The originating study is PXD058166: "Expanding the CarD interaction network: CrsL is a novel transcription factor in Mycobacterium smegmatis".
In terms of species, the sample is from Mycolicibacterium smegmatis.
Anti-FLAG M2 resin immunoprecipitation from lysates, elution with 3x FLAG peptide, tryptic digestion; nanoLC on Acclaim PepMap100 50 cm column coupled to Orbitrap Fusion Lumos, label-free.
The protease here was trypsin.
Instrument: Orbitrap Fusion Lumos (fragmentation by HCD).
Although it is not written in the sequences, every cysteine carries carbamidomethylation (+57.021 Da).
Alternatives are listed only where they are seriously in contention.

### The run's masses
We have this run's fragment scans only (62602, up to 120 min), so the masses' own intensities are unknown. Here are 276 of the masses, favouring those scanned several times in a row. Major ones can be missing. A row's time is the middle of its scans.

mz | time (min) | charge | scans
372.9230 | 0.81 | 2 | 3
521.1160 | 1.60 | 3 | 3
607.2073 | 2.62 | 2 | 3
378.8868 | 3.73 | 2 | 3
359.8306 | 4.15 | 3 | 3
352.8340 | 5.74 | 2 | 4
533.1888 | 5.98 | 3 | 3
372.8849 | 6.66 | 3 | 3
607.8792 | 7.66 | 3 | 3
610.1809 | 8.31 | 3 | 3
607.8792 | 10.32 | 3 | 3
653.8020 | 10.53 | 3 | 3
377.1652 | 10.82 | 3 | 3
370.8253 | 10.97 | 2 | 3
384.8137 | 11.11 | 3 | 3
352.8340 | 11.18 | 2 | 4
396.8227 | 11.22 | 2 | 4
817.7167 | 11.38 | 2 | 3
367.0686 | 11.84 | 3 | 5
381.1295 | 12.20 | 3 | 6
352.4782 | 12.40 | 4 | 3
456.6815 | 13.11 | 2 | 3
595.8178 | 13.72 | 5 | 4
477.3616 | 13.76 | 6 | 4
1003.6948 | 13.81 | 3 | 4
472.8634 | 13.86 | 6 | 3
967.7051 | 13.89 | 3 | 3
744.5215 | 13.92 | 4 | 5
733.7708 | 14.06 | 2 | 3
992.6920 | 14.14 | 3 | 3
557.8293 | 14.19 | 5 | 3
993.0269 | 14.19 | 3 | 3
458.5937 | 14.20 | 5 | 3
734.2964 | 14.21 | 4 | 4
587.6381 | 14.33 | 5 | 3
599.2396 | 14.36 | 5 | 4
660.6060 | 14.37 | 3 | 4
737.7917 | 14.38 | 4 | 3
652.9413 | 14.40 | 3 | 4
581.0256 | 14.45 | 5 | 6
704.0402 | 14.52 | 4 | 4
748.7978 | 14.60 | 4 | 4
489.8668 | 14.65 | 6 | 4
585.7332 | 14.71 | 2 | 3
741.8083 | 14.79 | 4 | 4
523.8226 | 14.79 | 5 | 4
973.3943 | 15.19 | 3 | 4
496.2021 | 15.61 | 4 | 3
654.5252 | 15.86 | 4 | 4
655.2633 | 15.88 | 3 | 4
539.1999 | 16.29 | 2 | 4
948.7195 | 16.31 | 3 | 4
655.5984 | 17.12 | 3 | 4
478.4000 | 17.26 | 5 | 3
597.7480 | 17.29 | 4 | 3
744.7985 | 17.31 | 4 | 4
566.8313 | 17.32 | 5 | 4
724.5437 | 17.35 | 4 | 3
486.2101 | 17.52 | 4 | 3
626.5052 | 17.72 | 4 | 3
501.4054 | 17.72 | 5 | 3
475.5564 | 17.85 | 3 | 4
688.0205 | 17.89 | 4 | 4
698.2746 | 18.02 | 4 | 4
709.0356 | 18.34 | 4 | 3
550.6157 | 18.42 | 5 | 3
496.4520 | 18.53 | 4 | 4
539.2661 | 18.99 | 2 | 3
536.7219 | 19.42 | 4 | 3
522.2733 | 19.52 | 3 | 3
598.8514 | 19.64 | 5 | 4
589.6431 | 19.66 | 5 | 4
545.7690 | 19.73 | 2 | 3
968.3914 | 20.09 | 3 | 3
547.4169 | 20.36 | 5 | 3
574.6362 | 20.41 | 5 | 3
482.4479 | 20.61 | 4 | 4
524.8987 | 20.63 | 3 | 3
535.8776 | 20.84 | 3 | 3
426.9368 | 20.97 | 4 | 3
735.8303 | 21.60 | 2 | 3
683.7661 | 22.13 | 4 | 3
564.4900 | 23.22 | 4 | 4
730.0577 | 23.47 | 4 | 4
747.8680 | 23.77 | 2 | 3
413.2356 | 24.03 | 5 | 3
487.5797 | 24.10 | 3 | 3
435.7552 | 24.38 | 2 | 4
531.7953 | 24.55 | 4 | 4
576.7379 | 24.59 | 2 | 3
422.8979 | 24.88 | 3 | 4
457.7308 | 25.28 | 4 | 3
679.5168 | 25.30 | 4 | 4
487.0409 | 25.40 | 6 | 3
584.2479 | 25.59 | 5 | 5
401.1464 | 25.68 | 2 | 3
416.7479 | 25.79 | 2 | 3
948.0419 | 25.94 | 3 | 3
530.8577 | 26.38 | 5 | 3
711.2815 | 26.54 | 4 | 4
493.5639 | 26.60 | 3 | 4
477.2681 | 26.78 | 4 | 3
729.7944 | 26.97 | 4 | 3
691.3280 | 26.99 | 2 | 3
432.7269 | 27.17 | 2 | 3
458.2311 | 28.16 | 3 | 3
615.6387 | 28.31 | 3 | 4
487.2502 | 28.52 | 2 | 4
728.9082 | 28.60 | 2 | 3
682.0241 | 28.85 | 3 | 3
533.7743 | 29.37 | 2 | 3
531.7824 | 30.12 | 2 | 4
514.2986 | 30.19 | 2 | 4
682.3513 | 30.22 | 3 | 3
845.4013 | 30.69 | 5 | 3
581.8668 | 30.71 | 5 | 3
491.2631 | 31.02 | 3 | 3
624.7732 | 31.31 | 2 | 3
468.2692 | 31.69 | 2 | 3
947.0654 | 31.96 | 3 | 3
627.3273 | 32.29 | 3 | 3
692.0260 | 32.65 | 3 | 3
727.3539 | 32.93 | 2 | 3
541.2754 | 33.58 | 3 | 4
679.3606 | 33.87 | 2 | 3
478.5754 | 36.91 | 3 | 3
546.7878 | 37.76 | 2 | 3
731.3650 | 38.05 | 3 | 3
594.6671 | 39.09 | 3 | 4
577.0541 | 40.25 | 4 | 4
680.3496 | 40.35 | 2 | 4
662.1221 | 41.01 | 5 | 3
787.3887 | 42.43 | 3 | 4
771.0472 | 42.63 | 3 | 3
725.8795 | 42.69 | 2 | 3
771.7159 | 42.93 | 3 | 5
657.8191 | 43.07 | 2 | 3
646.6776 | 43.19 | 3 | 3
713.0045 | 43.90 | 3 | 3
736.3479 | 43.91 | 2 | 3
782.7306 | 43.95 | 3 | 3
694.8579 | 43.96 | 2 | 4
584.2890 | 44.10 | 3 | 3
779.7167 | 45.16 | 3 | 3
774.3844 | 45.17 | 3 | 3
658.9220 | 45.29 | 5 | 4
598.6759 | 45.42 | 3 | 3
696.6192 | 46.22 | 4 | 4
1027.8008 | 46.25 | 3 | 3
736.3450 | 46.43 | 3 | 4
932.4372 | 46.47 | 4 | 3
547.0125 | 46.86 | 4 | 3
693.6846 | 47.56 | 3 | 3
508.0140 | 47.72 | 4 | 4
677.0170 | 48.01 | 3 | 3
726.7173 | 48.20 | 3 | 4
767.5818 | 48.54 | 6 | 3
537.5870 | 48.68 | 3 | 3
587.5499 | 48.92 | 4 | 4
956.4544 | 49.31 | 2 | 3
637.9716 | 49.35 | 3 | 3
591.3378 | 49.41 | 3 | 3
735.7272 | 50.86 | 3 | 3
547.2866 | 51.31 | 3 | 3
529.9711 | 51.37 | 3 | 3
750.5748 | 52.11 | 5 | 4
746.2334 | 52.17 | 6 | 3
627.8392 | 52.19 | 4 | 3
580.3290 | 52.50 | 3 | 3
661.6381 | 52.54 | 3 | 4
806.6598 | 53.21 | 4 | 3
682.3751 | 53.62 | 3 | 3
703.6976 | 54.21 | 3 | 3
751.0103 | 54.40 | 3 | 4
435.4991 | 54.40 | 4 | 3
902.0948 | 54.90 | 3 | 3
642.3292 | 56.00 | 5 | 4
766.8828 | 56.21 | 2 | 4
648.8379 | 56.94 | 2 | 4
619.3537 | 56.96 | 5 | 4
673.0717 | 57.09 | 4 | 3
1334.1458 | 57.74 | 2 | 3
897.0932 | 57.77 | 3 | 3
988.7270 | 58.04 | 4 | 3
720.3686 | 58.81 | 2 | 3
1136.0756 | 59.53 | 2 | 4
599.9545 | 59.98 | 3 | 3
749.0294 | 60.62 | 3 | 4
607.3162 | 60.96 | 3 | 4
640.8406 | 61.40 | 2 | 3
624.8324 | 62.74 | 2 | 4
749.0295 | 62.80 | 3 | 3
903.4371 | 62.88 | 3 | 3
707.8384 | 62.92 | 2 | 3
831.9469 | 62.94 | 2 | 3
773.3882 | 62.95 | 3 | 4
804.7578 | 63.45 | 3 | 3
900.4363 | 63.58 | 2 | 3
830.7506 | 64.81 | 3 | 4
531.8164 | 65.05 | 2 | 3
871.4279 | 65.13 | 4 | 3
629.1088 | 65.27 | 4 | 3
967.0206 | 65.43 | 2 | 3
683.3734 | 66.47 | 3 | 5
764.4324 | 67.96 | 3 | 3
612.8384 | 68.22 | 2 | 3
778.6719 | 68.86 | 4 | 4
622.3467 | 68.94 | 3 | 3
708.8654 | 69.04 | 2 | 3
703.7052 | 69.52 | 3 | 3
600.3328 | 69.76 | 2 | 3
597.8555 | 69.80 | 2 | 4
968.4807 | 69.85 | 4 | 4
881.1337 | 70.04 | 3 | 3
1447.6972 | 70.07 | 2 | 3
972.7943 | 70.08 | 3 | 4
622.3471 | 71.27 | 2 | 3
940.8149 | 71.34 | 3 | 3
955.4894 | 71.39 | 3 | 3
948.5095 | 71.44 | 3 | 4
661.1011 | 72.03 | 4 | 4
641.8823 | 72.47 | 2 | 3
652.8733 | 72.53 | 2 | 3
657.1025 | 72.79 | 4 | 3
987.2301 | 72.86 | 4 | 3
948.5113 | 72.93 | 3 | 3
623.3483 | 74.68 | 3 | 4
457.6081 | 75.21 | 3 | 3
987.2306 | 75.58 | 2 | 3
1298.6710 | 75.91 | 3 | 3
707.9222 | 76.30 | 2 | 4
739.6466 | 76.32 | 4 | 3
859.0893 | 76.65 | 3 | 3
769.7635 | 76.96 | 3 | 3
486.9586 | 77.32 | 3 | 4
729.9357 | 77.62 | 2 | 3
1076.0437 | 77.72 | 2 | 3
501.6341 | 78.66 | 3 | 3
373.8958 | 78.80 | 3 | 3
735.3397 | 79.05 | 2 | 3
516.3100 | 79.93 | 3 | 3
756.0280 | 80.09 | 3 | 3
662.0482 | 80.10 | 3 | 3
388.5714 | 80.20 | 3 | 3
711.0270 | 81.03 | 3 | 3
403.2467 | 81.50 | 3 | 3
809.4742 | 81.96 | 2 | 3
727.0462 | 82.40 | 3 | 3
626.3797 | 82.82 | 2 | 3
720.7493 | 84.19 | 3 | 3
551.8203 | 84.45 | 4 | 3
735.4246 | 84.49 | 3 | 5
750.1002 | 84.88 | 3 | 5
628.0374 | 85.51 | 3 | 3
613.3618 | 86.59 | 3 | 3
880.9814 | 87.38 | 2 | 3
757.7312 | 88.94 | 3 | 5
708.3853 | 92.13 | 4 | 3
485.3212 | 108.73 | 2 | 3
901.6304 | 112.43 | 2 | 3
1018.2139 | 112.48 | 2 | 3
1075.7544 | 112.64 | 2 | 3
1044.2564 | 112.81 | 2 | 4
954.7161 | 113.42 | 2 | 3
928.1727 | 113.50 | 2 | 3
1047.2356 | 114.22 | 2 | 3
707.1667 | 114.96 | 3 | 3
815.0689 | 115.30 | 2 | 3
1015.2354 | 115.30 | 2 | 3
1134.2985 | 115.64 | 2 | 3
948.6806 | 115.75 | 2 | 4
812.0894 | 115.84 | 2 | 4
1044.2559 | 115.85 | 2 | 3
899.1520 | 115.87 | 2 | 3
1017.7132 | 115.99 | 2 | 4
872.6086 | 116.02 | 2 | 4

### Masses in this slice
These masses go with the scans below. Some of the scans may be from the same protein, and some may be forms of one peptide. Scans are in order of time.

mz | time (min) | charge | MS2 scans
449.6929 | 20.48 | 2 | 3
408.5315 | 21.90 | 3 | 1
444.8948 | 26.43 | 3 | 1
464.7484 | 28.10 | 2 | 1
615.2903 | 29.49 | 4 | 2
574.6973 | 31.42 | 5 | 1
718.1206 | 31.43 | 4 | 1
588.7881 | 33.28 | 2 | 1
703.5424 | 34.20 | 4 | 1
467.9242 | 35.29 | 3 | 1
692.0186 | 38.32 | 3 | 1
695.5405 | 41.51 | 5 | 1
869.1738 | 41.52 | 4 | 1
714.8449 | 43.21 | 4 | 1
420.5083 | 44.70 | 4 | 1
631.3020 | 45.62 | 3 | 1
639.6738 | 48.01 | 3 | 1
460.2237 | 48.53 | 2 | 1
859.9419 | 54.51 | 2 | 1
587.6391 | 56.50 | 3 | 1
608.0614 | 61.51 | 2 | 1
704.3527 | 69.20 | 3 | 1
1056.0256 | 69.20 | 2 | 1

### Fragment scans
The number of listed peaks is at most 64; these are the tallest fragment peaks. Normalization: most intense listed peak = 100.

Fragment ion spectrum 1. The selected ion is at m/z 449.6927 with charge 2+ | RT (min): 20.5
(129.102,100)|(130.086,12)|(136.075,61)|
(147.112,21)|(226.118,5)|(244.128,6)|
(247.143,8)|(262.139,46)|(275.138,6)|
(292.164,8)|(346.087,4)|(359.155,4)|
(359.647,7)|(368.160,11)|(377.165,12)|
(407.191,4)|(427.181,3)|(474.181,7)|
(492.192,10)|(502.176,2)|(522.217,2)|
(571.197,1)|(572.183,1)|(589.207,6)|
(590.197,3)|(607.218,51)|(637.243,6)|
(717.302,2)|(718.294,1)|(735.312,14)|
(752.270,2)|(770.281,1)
What each peak is:
147.112: y1+ +K
262.139: y2+ +D
377.165: y3+ +D
522.217: b5+
637.243: b6+ +D
752.270: b7+ +D
129.102: y1-H2O+
130.086: y1-NH3+
244.128: y2-H2O+
359.155: y3-H2O+
Peptide: TTDFGDDK
Confidence: 90%
Other possibilities: none close

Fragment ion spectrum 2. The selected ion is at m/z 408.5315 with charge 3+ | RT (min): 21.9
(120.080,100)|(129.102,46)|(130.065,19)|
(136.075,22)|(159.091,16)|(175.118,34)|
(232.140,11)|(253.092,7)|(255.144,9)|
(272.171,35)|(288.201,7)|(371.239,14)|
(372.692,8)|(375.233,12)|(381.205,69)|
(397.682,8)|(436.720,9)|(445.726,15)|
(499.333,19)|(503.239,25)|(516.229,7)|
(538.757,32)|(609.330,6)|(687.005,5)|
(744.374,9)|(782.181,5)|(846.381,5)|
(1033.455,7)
What each peak is:
175.118: y1+ +R
232.140: y2+ +G
381.205: y6++
445.726: y7++ +E
503.239: y8++ +D
538.757: y9++ +A
744.374: y6-NH3+
372.692: y6-NH3++
436.720: y7-H2O++
846.381: b7-NH3+
516.229: b9-H2O++
120.080: Imm-F
Peptide: FADEPRFEGR
Confidence: 99%
Other possibilities: none close

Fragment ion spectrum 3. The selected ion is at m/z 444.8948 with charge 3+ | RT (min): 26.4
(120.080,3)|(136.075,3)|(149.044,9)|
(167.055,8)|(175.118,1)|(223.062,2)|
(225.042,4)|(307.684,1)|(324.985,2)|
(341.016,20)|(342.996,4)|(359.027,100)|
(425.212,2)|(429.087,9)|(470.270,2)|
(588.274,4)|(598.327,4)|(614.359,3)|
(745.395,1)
What each peak is:
175.118: y1+ +R
425.212: y3+ +SY
588.274: y4+ +Y
470.270: b4+
598.327: b6+ +AG
745.395: b7+ +F
120.080: Imm-F
136.075: Imm-Y
Peptide: RIAEAGFYSYR
Confidence: 90%
Other possibilities: none close

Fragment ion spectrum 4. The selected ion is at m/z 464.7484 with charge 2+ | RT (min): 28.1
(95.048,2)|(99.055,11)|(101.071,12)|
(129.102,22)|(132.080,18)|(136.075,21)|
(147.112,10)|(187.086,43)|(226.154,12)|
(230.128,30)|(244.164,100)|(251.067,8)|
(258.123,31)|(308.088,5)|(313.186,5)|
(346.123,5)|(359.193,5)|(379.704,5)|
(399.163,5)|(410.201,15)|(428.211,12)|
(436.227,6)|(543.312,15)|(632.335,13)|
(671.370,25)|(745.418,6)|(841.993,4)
What each peak is:
147.112: y1+ +K
244.164: y2+ +P
359.193: y3+ +D
543.312: y5+ +AL
671.370: y6+ +Q
258.123: b2+ +AW
129.102: y1-H2O+
226.154: y2-H2O+
230.128: a2+
313.186: internal QAL
428.211: internal QALD
101.071: Imm-Q
Peptide: AWQALDPK
Confidence: 99%
Other possibilities: none close

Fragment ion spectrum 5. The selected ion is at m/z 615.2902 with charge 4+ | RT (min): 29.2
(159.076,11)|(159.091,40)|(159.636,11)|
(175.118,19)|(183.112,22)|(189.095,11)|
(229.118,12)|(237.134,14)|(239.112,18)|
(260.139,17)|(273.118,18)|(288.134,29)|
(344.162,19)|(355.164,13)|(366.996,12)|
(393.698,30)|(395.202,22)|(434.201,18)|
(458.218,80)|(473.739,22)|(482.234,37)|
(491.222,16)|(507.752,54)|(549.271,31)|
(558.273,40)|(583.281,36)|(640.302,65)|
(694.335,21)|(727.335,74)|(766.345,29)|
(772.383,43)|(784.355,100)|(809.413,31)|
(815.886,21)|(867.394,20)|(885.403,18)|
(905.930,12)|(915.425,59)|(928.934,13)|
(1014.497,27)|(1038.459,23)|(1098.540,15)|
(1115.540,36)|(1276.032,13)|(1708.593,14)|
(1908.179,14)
What each peak is:
175.118: y1+ +R
395.202: y3+ +GY
482.234: y4+ +S
583.281: y5+ +T
640.302: y6+ +G
727.335: y7+ +S
784.355: y8+ +G
885.403: y9+ +T
239.112: b2+ +TH
558.273: b4+ +RY
344.162: b5++ +E
393.698: b6++ +V
915.425: b7+ +E
458.218: b7++
1014.497: b8+ +V
507.752: b8++
1115.540: b9+ +T
355.164: y7-H2O++
766.345: y8-H2O+
867.394: y9-H2O+
434.201: y9-H2O++
491.222: y10-H2O++
1038.459: y11-H2O+
549.271: b9-H2O++
159.076: internal TG
229.118: internal EV
260.139: internal TW-CO
273.118: internal TGN
288.134: internal TW
159.091: Imm-W
Peptide: THRYEVEVTWTGNTGSGTSGYR
Confidence: 99%
Other possibilities: none close

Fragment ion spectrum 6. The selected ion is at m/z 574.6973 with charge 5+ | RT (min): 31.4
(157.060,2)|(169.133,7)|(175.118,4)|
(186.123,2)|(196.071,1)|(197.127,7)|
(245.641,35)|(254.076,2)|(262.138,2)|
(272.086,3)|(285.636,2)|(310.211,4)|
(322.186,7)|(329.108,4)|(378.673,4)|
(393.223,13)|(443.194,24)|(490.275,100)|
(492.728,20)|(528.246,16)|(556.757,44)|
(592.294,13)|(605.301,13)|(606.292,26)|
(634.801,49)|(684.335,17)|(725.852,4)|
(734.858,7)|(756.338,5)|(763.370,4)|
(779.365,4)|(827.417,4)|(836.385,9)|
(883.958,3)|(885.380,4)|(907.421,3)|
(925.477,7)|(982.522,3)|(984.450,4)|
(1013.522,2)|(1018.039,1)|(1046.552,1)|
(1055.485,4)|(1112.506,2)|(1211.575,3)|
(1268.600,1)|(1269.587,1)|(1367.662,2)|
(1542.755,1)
What each peak is:
175.118: y1+ +R
322.186: y2+ +F
393.223: y3+ +A
490.275: y4+ +P
245.641: y4++
605.301: y5+ +D
779.365: y7+ +SS
836.385: y8+ +G
907.421: y9+ +A
756.338: b6+
378.673: b6++
885.380: b7+ +E
443.194: b7++
984.450: b8+ +V
492.728: b8++
1055.485: b9+ +A
528.246: b9++
1112.506: b10+ +G
556.757: b10++
1211.575: b11+ +V
606.292: b11++
1268.600: b12+ +G
634.801: b12++
1367.662: b13+ +V
684.335: b13++
734.858: b14++ +T
763.370: b15++ +G
827.417: b16++ +K
925.477: b18++ +PV
725.852: b14-H2O++
169.133: internal PV-CO
186.123: internal GK
197.127: internal PV
310.211: internal PVI
Peptide: AFERDHEVAGVGVTGKPVIAGSSDPAFR
Confidence: 99%
Other possibilities: none close

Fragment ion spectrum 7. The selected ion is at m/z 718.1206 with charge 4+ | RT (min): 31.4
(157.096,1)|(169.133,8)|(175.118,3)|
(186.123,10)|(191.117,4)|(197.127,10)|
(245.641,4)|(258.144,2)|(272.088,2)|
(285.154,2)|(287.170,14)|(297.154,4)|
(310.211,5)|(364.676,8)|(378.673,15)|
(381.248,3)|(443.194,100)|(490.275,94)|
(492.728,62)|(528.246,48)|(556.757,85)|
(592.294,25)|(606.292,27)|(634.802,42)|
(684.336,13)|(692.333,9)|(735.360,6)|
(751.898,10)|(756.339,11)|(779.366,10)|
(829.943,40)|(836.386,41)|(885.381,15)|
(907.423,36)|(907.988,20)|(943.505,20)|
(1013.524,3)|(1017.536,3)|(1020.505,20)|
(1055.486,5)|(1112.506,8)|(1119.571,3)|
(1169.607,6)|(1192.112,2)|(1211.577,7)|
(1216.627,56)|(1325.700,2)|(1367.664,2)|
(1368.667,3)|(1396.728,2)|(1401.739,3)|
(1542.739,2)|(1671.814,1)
The same neutral mass as scan 6, in a different charge state and at about the same time. Recurring here: scan 6's b13+, b13++, y1+, y4+, y4++, y7+, y8+ and y9+.
What each peak is:
175.118: y1+ +R
490.275: y4+ +PAF
245.641: y4++
692.333: y6+ +SD
779.366: y7+ +S
836.386: y8+ +G
907.423: y9+ +A
1020.505: y10+ +I
1119.571: y11+ +V
1216.627: y12+ +P
1401.739: y14+ +GK
751.898: y15++ +T
829.943: y17++ +GV
907.988: y19++ +GV
943.505: y20++ +A
756.339: b6+
378.673: b6++
885.381: b7+ +E
443.194: b7++
492.728: b8++ +V
1055.486: b9+ +A
528.246: b9++
1112.506: b10+ +G
556.757: b10++
1211.577: b11+ +V
606.292: b11++
634.802: b12++ +G
1367.664: b13+ +V
684.336: b13++
1017.536: b20++
191.117: a2+
157.096: internal GV
169.133: internal PV-CO
186.123: internal GK
197.127: internal PV
258.144: internal GVT
285.154: internal AGVG
287.170: internal TGK
310.211: internal PVI
381.248: internal PVIA
1368.667: b13+ 13C
Peptide: AFERDHEVAGVGVTGKPVIAGSSDPAFR
Confidence: 99%
Other possibilities: none close

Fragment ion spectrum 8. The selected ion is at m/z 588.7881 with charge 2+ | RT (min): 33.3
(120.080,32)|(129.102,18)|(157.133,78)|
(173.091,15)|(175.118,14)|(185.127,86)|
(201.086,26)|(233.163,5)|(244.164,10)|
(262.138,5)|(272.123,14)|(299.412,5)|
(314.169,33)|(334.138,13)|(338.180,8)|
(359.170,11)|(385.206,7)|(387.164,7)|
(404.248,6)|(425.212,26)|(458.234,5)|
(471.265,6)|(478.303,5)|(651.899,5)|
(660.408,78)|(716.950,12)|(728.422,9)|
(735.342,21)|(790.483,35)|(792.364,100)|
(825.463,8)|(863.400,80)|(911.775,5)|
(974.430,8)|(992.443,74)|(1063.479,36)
Relative to scan 3, this peptide measures about 156.10 Da lighter. The peaks in common include scan 3's y1+ and y3+. Shifted by that mass: scan 3's b4+ to 314.169 (b3+ here).
What each peak is:
175.118: y1+ +R
338.180: y2+ +Y
425.212: y3+ +S
735.342: y5+ +FY
792.364: y6+ +G
863.400: y7+ +A
992.443: y8+ +E
1063.479: y9+ +A
185.127: b2+ +IA
314.169: b3+ +E
385.206: b4+ +A
359.170: y5-H2O++
974.430: y8-H2O+
157.133: a2+
173.091: internal AE-CO
201.086: internal AE
272.123: internal AEA
120.080: Imm-F
Peptide: IAEAGFYSYR
Confidence: 99%
Other possibilities: none close

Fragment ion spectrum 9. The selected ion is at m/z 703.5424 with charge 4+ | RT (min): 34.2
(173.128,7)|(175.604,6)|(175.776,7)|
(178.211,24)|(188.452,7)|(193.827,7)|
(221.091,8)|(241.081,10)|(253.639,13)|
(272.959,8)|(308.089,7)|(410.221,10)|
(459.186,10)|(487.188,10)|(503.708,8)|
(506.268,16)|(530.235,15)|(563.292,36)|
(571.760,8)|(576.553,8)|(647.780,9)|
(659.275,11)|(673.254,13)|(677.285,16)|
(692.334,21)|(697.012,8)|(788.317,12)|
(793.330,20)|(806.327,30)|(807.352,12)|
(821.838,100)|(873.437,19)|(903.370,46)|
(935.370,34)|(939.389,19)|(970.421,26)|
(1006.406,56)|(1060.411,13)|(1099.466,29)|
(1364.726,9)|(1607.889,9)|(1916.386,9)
What each peak is:
506.268: y4+
253.639: y4++
563.292: y5+ +G
692.334: y6+ +E
970.421: y8+ +YD
1099.466: y9+ +E
793.330: y13++
821.838: y14++ +G
903.370: y15++ +Y
677.285: b5+
806.327: b6+ +E
935.370: b7+ +E
1006.406: b8+ +A
503.708: b8++
788.317: b13++
1060.411: b17++
530.235: b4-H2O+
659.275: b5-H2O+
459.186: b7-H2O++
221.091: internal YG
487.188: internal YEGH
Peptide: EDRFEEEAYGYEGHEYDEGPAYR
Confidence: 99%
Other possibilities: none close

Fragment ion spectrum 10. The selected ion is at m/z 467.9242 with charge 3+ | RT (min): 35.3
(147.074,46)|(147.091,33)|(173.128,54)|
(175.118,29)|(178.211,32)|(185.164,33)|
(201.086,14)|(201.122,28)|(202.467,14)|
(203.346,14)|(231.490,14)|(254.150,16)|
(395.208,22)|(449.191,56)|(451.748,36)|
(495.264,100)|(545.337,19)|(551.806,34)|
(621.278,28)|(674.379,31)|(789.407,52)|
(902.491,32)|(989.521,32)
What each peak is:
175.118: y1+ +R
545.337: y4+ +IKE
674.379: y5+ +E
789.407: y6+ +D
395.208: y6++
902.491: y7+ +L
451.748: y7++
989.521: y8+ +S
495.264: y8++
551.806: y9++ +I
201.086: b2+ +EA
173.128: internal IS-CO
201.122: internal IS
Peptide: EAVISLDEIKER
Confidence: 99%
Other possibilities: none close

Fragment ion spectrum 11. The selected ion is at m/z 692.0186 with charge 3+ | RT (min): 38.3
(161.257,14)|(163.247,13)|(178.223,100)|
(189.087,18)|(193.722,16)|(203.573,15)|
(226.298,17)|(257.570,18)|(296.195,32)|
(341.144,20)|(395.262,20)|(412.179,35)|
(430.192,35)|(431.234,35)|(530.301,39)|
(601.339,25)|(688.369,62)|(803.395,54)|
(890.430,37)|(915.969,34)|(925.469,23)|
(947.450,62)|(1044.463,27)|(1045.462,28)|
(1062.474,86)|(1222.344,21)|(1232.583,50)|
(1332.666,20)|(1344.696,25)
What each peak is:
431.234: y4+
530.301: y5+ +V
601.339: y6+ +A
688.369: y7+ +S
803.395: y8+ +D
890.430: y9+ +S
947.450: y10+ +G
1062.474: y11+ +D
1232.583: y13+ +GI
189.087: b2+ +ST
1044.463: y11-H2O+
1045.462: y11-NH3+
430.192: b5-H2O+
296.195: internal PVV
395.262: internal PVVV
Peptide: STSTAPVVVGIDGSDSAVNAAR
Confidence: 90%
Other possibilities: none close

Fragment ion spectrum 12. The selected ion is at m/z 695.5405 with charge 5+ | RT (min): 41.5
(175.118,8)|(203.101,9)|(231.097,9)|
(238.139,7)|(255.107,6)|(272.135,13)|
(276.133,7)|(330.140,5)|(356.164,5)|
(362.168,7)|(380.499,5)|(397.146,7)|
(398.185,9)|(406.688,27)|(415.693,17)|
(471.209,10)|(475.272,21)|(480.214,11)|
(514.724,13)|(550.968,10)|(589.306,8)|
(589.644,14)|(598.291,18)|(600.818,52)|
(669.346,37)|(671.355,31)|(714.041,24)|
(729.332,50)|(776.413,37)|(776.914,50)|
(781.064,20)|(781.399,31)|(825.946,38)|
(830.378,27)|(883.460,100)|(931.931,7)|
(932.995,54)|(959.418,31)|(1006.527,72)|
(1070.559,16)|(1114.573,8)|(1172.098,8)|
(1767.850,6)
What each peak is:
175.118: y1+ +R
475.272: y4+ +GSR
238.139: y4++
600.818: y11++
669.346: y12++ +H
776.413: y14++ +TL
825.946: y15++ +V
550.968: y15+++
883.460: y16++ +D
589.306: y16+++
932.995: y17++ +V
1006.527: y18++ +F
671.355: y18+++
1070.559: y20++ +GA
714.041: y20+++
781.064: y23+++ +GGS
272.135: b2+ +DR
598.291: b6+
729.332: b7+ +M
830.378: b8+ +T
415.693: b8++
959.418: b9+ +E
480.214: b9++
255.107: b2-NH3+
356.164: b7-H2O++
406.688: b8-H2O++
471.209: b9-H2O++
514.724: b10-H2O++
203.101: internal TE-CO
231.097: internal TE
276.133: internal GAF
362.168: internal FVD
589.644: y16+++ 13C
776.914: y14++ 13C
781.399: y23+++ 13C
Peptide: DRPAGTMTESSGGSGAFVDVTLHPEVTLADGSRR
Confidence: 90%
Other possibilities: none close

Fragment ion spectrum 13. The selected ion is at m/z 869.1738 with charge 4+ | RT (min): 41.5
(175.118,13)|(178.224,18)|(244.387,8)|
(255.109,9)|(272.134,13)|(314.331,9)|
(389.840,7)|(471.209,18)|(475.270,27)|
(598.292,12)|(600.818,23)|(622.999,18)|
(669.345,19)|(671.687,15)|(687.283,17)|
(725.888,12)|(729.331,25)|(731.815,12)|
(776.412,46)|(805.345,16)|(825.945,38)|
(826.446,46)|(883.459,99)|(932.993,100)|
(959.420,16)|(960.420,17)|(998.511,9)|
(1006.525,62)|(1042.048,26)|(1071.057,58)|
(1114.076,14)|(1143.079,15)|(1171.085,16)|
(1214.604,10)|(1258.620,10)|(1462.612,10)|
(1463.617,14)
Same neutral mass as scan 12, in a different charge state and at about the same time. Shared peaks include that scan's y4+, y11++, y12++, y14++, y15++, y16++, y17++ and y18++.
What each peak is:
175.118: y1+ +R
475.270: y4+ +GSR
600.818: y11++
669.345: y12++ +H
725.888: y13++ +L
776.412: y14++ +T
825.945: y15++ +V
883.459: y16++ +D
932.993: y17++ +V
1006.525: y18++ +F
1042.048: y19++ +A
1114.076: y21++ +SG
1171.085: y23++ +GG
1214.604: y24++ +S
272.134: b2+ +DR
598.292: b6+
729.331: b7+ +M
959.420: b9+ +TE
1462.612: b16+
731.815: b16++
805.345: b17++ +F
255.109: b2-NH3+
471.209: b9-H2O++
687.283: b15-H2O++
826.446: y15++ 13C
960.420: b9+ 13C
1463.617: b16+ 13C
Peptide: DRPAGTMTESSGGSGAFVDVTLHPEVTLADGSRR
Confidence: 99%
Other possibilities: none close

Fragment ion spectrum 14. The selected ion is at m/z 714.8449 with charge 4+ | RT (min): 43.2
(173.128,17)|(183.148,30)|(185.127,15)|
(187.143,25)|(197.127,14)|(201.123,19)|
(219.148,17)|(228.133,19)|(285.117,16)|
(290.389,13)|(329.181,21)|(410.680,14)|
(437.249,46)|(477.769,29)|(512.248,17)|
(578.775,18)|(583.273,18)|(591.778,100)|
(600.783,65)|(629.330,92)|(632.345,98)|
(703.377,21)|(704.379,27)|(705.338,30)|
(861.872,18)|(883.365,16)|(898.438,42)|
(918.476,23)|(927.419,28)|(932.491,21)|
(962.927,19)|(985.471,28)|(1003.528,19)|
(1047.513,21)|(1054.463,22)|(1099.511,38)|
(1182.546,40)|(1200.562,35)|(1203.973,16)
What each peak is:
632.345: y5+
932.491: y8+ +NSV
1003.528: y9+ +A
927.419: b16++
962.927: b17++ +A
578.775: b11-NH3++
861.872: b15-H2O++
1054.463: b19-H2O++
329.181: internal EKA
Peptide: EDAAALHEKAHEMCFIANSVNFPVR
Confidence: 60%
Other possibilities: none close

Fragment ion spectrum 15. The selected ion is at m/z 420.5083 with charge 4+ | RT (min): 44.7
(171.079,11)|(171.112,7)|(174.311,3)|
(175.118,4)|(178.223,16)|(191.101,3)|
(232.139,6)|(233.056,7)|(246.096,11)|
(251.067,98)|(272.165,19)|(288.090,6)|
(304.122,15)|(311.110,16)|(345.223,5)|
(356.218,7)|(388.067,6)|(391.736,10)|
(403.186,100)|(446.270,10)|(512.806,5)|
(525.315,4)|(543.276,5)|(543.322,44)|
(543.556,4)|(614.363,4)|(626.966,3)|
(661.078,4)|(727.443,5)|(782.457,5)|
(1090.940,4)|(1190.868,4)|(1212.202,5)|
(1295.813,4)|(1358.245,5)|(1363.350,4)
What each peak is:
175.118: y1+ +R
232.139: y2+ +G
345.223: y3+ +L
446.270: y4+ +T
543.322: y5+ +P
272.165: y5++
727.443: y7+ +AL
614.363: y11++
171.112: b2+ +LG
525.315: y5-H2O+
Peptide: LGAPLHILHALPTLGR
Confidence: 99%
Other possibilities: none close

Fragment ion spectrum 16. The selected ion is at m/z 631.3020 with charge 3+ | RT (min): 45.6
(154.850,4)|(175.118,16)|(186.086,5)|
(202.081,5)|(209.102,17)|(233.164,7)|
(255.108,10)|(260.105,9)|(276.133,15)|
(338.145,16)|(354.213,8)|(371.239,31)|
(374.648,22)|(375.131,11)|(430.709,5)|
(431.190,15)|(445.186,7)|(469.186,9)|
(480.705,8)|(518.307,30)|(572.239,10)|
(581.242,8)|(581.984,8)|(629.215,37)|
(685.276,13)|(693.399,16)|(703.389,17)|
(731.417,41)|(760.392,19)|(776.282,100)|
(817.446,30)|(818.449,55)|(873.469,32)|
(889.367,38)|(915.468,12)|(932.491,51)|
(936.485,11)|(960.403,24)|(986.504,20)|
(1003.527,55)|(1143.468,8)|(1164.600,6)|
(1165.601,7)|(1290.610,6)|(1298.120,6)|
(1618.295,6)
What each peak is:
175.118: y1+ +R
371.239: y3+ +PV
518.307: y4+ +F
731.417: y6+ +VN
818.449: y7+ +S
932.491: y8+ +N
1003.527: y9+ +A
209.102: b2+ +AH
338.145: b3+ +E
469.186: b4+ +M
629.215: b5+ +C
776.282: b6+ +F
889.367: b7+ +I
445.186: b7++
960.403: b8+ +A
480.705: b8++
581.242: b10++ +NS
354.213: y3-NH3+
915.468: y8-NH3+
986.504: y9-NH3+
1143.468: b10-H2O+
572.239: b10-H2O++
186.086: internal AN
202.081: internal NS
Peptide: AHEMCFIANSVNFPVR
Confidence: 99%
Other possibilities: none close
Probable co-eluting peptide: MQDILKDIQDGSFVKR [z=3] - b2+ 260.105, b3+ 375.131, y6+ 693.399, y8+ 936.485, y10+ 1164.600

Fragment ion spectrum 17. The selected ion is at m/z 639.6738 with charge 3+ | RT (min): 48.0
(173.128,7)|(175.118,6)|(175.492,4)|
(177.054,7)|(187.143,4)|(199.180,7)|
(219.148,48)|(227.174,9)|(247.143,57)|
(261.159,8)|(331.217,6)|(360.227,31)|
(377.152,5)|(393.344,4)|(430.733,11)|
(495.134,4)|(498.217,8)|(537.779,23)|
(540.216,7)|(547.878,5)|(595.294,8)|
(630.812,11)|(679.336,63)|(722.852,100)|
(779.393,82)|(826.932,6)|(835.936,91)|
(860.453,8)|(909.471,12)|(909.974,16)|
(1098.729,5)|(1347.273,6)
What each peak is:
175.118: y1+ +R
331.217: y2+ +R
860.453: y7+
430.733: y7++
537.779: y9++ +VD
595.294: y10++ +D
630.812: y11++ +A
679.336: y12++ +P
722.852: y13++ +S
779.393: y14++ +L
835.936: y15++ +L
909.471: y16++ +F
247.143: b2+ +VF
360.227: b3+ +L
826.932: y15-H2O++
219.148: a2+
199.180: internal LL-CO
227.174: internal LL
261.159: internal FL
498.217: internal PADVD
909.974: y16++ 13C
Peptide: VFLLSPADVDVTAEERR
Confidence: 99%
Other possibilities: none close

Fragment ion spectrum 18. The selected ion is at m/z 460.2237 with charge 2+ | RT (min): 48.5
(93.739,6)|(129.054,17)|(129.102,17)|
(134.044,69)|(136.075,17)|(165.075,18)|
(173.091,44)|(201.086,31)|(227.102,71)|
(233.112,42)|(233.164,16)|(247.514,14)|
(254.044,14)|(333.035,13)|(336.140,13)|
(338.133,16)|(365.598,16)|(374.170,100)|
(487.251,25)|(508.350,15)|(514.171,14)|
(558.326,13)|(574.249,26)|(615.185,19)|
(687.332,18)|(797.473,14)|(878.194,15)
What each peak is:
134.044: y1+ +D
233.112: y2+ +V
201.086: b2+ +AE
574.249: b5+ +PEF
687.332: b6+ +I
173.091: a2+
374.170: internal PEF
487.251: internal PEFI
Peptide: AEPEFIVD
Confidence: 98%
Other possibilities: none close

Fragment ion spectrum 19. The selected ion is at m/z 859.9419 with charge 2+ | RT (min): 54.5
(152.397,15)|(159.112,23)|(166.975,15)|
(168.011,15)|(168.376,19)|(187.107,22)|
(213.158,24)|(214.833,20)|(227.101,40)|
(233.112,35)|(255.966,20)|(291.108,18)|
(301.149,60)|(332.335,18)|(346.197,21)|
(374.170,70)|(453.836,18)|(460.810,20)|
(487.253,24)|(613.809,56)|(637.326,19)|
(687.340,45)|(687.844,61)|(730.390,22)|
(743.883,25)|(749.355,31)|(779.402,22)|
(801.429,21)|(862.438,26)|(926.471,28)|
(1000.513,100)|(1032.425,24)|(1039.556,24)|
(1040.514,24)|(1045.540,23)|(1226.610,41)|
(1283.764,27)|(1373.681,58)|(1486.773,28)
Relative to scan 18, this peptide measures about 799.44 Da heavier. The peaks in common include scan 18's y2+. Shifted by that mass: that scan's b2+ to 1000.513 (b9+ here), b5+ to 1373.681 (b12+ here), b6+ to 1486.773 (b13+ here).
What each peak is:
233.112: y2+ +VD
346.197: y3+ +I
187.107: b2+ +SV
301.149: b3+ +N
1000.513: b9+
1226.610: b11+ +PE
613.809: b11++
1373.681: b12+ +F
687.340: b12++
1486.773: b13+ +I
743.883: b13++
159.112: a2+
213.158: internal IV
227.101: internal EP
374.170: internal PEF
487.253: internal PEFI
687.844: b12++ 13C
Peptide: SVNFPVRAEPEFIVD
Confidence: 85%
Other possibilities: none close

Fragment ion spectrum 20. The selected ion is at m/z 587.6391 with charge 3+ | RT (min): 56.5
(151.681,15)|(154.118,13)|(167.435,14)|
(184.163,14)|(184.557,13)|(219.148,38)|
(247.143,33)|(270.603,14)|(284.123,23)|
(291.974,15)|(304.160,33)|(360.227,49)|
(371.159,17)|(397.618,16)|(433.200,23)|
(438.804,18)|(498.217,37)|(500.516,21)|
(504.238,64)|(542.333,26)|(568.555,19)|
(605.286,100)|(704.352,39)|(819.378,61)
Compared with scan 17, the neutral mass is about 156.10 Da lighter. The peaks in common include that scan's b2+ and b3+. Moved by the same mass: that scan's y7+ to 704.352 (y6+ here).
What each peak is:
304.160: y2+ +ER
433.200: y3+ +E
504.238: y4+ +A
605.286: y5+ +T
704.352: y6+ +V
819.378: y7+ +D
247.143: b2+ +VF
360.227: b3+ +L
542.333: b5-H2O+
219.148: a2+
284.123: internal PAD
498.217: internal PADVD
Peptide: VFLLSPADVDVTAEER
Confidence: 99%
Other possibilities: none close

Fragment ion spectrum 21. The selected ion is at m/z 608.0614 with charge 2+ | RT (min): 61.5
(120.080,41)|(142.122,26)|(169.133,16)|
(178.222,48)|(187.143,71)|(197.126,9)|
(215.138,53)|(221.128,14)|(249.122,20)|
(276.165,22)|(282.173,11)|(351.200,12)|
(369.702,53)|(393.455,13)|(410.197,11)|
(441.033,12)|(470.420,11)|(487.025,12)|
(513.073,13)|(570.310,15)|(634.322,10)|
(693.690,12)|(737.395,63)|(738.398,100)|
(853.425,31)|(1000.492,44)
What each peak is: none
Peptide: unassigned

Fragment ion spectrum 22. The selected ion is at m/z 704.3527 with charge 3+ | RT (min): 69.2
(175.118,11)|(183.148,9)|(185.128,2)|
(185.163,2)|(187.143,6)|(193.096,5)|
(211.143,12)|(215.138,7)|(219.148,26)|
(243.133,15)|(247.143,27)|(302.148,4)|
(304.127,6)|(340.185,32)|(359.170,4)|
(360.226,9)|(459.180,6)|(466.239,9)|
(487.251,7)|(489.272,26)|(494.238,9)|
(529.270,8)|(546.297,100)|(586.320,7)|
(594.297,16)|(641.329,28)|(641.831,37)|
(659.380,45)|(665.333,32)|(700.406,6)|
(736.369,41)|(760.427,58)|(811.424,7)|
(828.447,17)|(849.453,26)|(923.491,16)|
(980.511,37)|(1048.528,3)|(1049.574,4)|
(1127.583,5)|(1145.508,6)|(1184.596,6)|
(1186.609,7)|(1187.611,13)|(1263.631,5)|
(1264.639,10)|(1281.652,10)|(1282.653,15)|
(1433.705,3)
What each peak is:
175.118: y1+ +R
466.239: y3+ +YQ
594.297: y4+ +Q
665.333: y5+ +A
736.369: y6+ +A
849.453: y7+ +L
1049.574: y9+ +TV
459.180: b5+
1145.508: b11-H2O+
Peptide: ASDNAIVEDFTVLAAQYQR
Confidence: 90%
Other possibilities: none close
Probable co-eluting peptide: FVIEPLEPGFGYTLGNSLR [z=3] - b2+ 247.143, b3+ 360.226, y4+ 489.272, y5+ 546.297, b5+ 586.320, y6+ 659.380, y7+ 760.427, b7+ 828.447, y8+ 923.491, y9+ 980.511, y10+ 1127.583, y11+ 1184.596, b11+ 1186.609, y12+ 1281.652

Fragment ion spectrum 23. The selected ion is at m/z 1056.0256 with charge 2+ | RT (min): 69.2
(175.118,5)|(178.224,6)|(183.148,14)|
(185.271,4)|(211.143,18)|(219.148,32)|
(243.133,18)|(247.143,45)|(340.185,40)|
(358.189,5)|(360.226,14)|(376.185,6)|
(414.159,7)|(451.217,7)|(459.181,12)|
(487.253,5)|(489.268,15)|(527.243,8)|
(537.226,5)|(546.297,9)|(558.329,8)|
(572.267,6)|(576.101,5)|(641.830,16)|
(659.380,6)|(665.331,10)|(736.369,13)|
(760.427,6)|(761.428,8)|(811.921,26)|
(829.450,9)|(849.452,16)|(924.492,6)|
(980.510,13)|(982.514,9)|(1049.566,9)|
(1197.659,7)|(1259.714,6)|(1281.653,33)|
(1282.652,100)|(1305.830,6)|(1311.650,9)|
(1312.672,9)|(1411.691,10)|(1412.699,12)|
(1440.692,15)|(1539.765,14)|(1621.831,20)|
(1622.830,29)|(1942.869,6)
The same neutral mass as scan 22, in a different charge state and at about the same time. Recurring here: scan 22's b5+, y1+, y5+, y6+, y7+ and y9+.
What each peak is:
175.118: y1+ +R
665.331: y5+
736.369: y6+ +A
849.452: y7+ +L
1049.566: y9+ +TV
1311.650: y11+ +DF
1440.692: y12+ +E
1539.765: y13+ +V
459.181: b5+
572.267: b6+ +I
Peptide: ASDNAIVEDFTVLAAQYQR
Confidence: 99%
Other possibilities: none close
Probable co-eluting peptide: FVIEPLEPGFGYTLGNSLR [z=2] - b2+ 247.143, b3+ 360.226, b4+ 489.268, y5+ 546.297, y6+ 659.380, y7+ 760.427, y9+ 980.510, b9+ 982.514, y12+ 1281.653

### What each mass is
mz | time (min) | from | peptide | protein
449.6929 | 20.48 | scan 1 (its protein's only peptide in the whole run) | TTDFGDDK | argS (rests on one peptide)
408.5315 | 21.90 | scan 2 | FADEPRFEGR | sepF
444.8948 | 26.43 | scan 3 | RIAEAGFYSYR | sepF
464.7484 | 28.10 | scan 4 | AWQALDPK | Uncharacterized protein (A0QNK0)
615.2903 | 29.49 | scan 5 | THRYEVEVTWTGNTGSGTSGYR | OsmC-like protein (A0QPX5)
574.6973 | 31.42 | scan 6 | AFERDHEVAGVGVTGKPVIAGSSDPAFR | OsmC-like protein (A0QPX5)
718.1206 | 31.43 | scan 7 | AFERDHEVAGVGVTGKPVIAGSSDPAFR | OsmC-like protein (A0QPX5)
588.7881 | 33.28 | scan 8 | IAEAGFYSYR | sepF
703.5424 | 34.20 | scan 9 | EDRFEEEAYGYEGHEYDEGPAYR | sepF
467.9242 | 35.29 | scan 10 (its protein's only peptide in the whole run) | EAVISLDEIKER | trpC (rests on one peptide)
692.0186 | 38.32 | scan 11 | STSTAPVVVGIDGSDSAVNAAR | Universal stress protein family protein (A0R478)
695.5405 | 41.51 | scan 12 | DRPAGTMTESSGGSGAFVDVTLHPEVTLADGSRR | OsmC-like protein (A0QPX5)
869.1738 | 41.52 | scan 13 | DRPAGTMTESSGGSGAFVDVTLHPEVTLADGSRR | OsmC-like protein (A0QPX5)
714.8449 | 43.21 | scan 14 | EDAAALHEKAHEMCFIANSVNFPVR (uncertain) | OsmC-like protein (A0QPX5), if the peptide is right
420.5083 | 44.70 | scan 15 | LGAPLHILHALPTLGR | Universal stress protein family protein (A0R478)
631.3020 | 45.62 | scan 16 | AHEMCFIANSVNFPVR | OsmC-like protein (A0QPX5)
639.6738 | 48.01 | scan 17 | VFLLSPADVDVTAEERR | sepF
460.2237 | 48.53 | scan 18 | AEPEFIVD | OsmC-like protein (A0QPX5)
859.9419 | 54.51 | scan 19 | SVNFPVRAEPEFIVD | OsmC-like protein (A0QPX5)
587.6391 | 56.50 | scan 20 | VFLLSPADVDVTAEER | sepF
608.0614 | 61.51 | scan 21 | unknown | -
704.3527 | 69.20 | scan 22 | ASDNAIVEDFTVLAAQYQR | Uncharacterized protein (A0QNK0)
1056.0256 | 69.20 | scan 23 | ASDNAIVEDFTVLAAQYQR | Uncharacterized protein (A0QNK0)

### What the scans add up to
- Scans 2, 3, 8, 9, 17 and 20: 6 peptides of Cell division protein SepF (sepF, A0R008). These scans cover residues 42-64, 71-80 and 187-214 of its 214 residues.
- Scans 4, 22 and 23: 2 peptides of Uncharacterized protein (MSMEG_0070, A0QNK0). These scans cover residues 18-25 and 59-77 of its 111 residues.
- Scans 5, 6, 7, 12, 13, 16, 18 and 19: 6 peptides of OsmC-like protein (MSMEG_0552, A0QPX5). These scans cover residues 9-58, 98-131 and 141-164 of its 164 residues. Scan 14 may belong here too.
- Scans 11 and 15: 2 peptides of Universal stress protein family protein (MSMEG_5733, A0R478). These scans cover residues 2-23 and 32-47 of its 292 residues.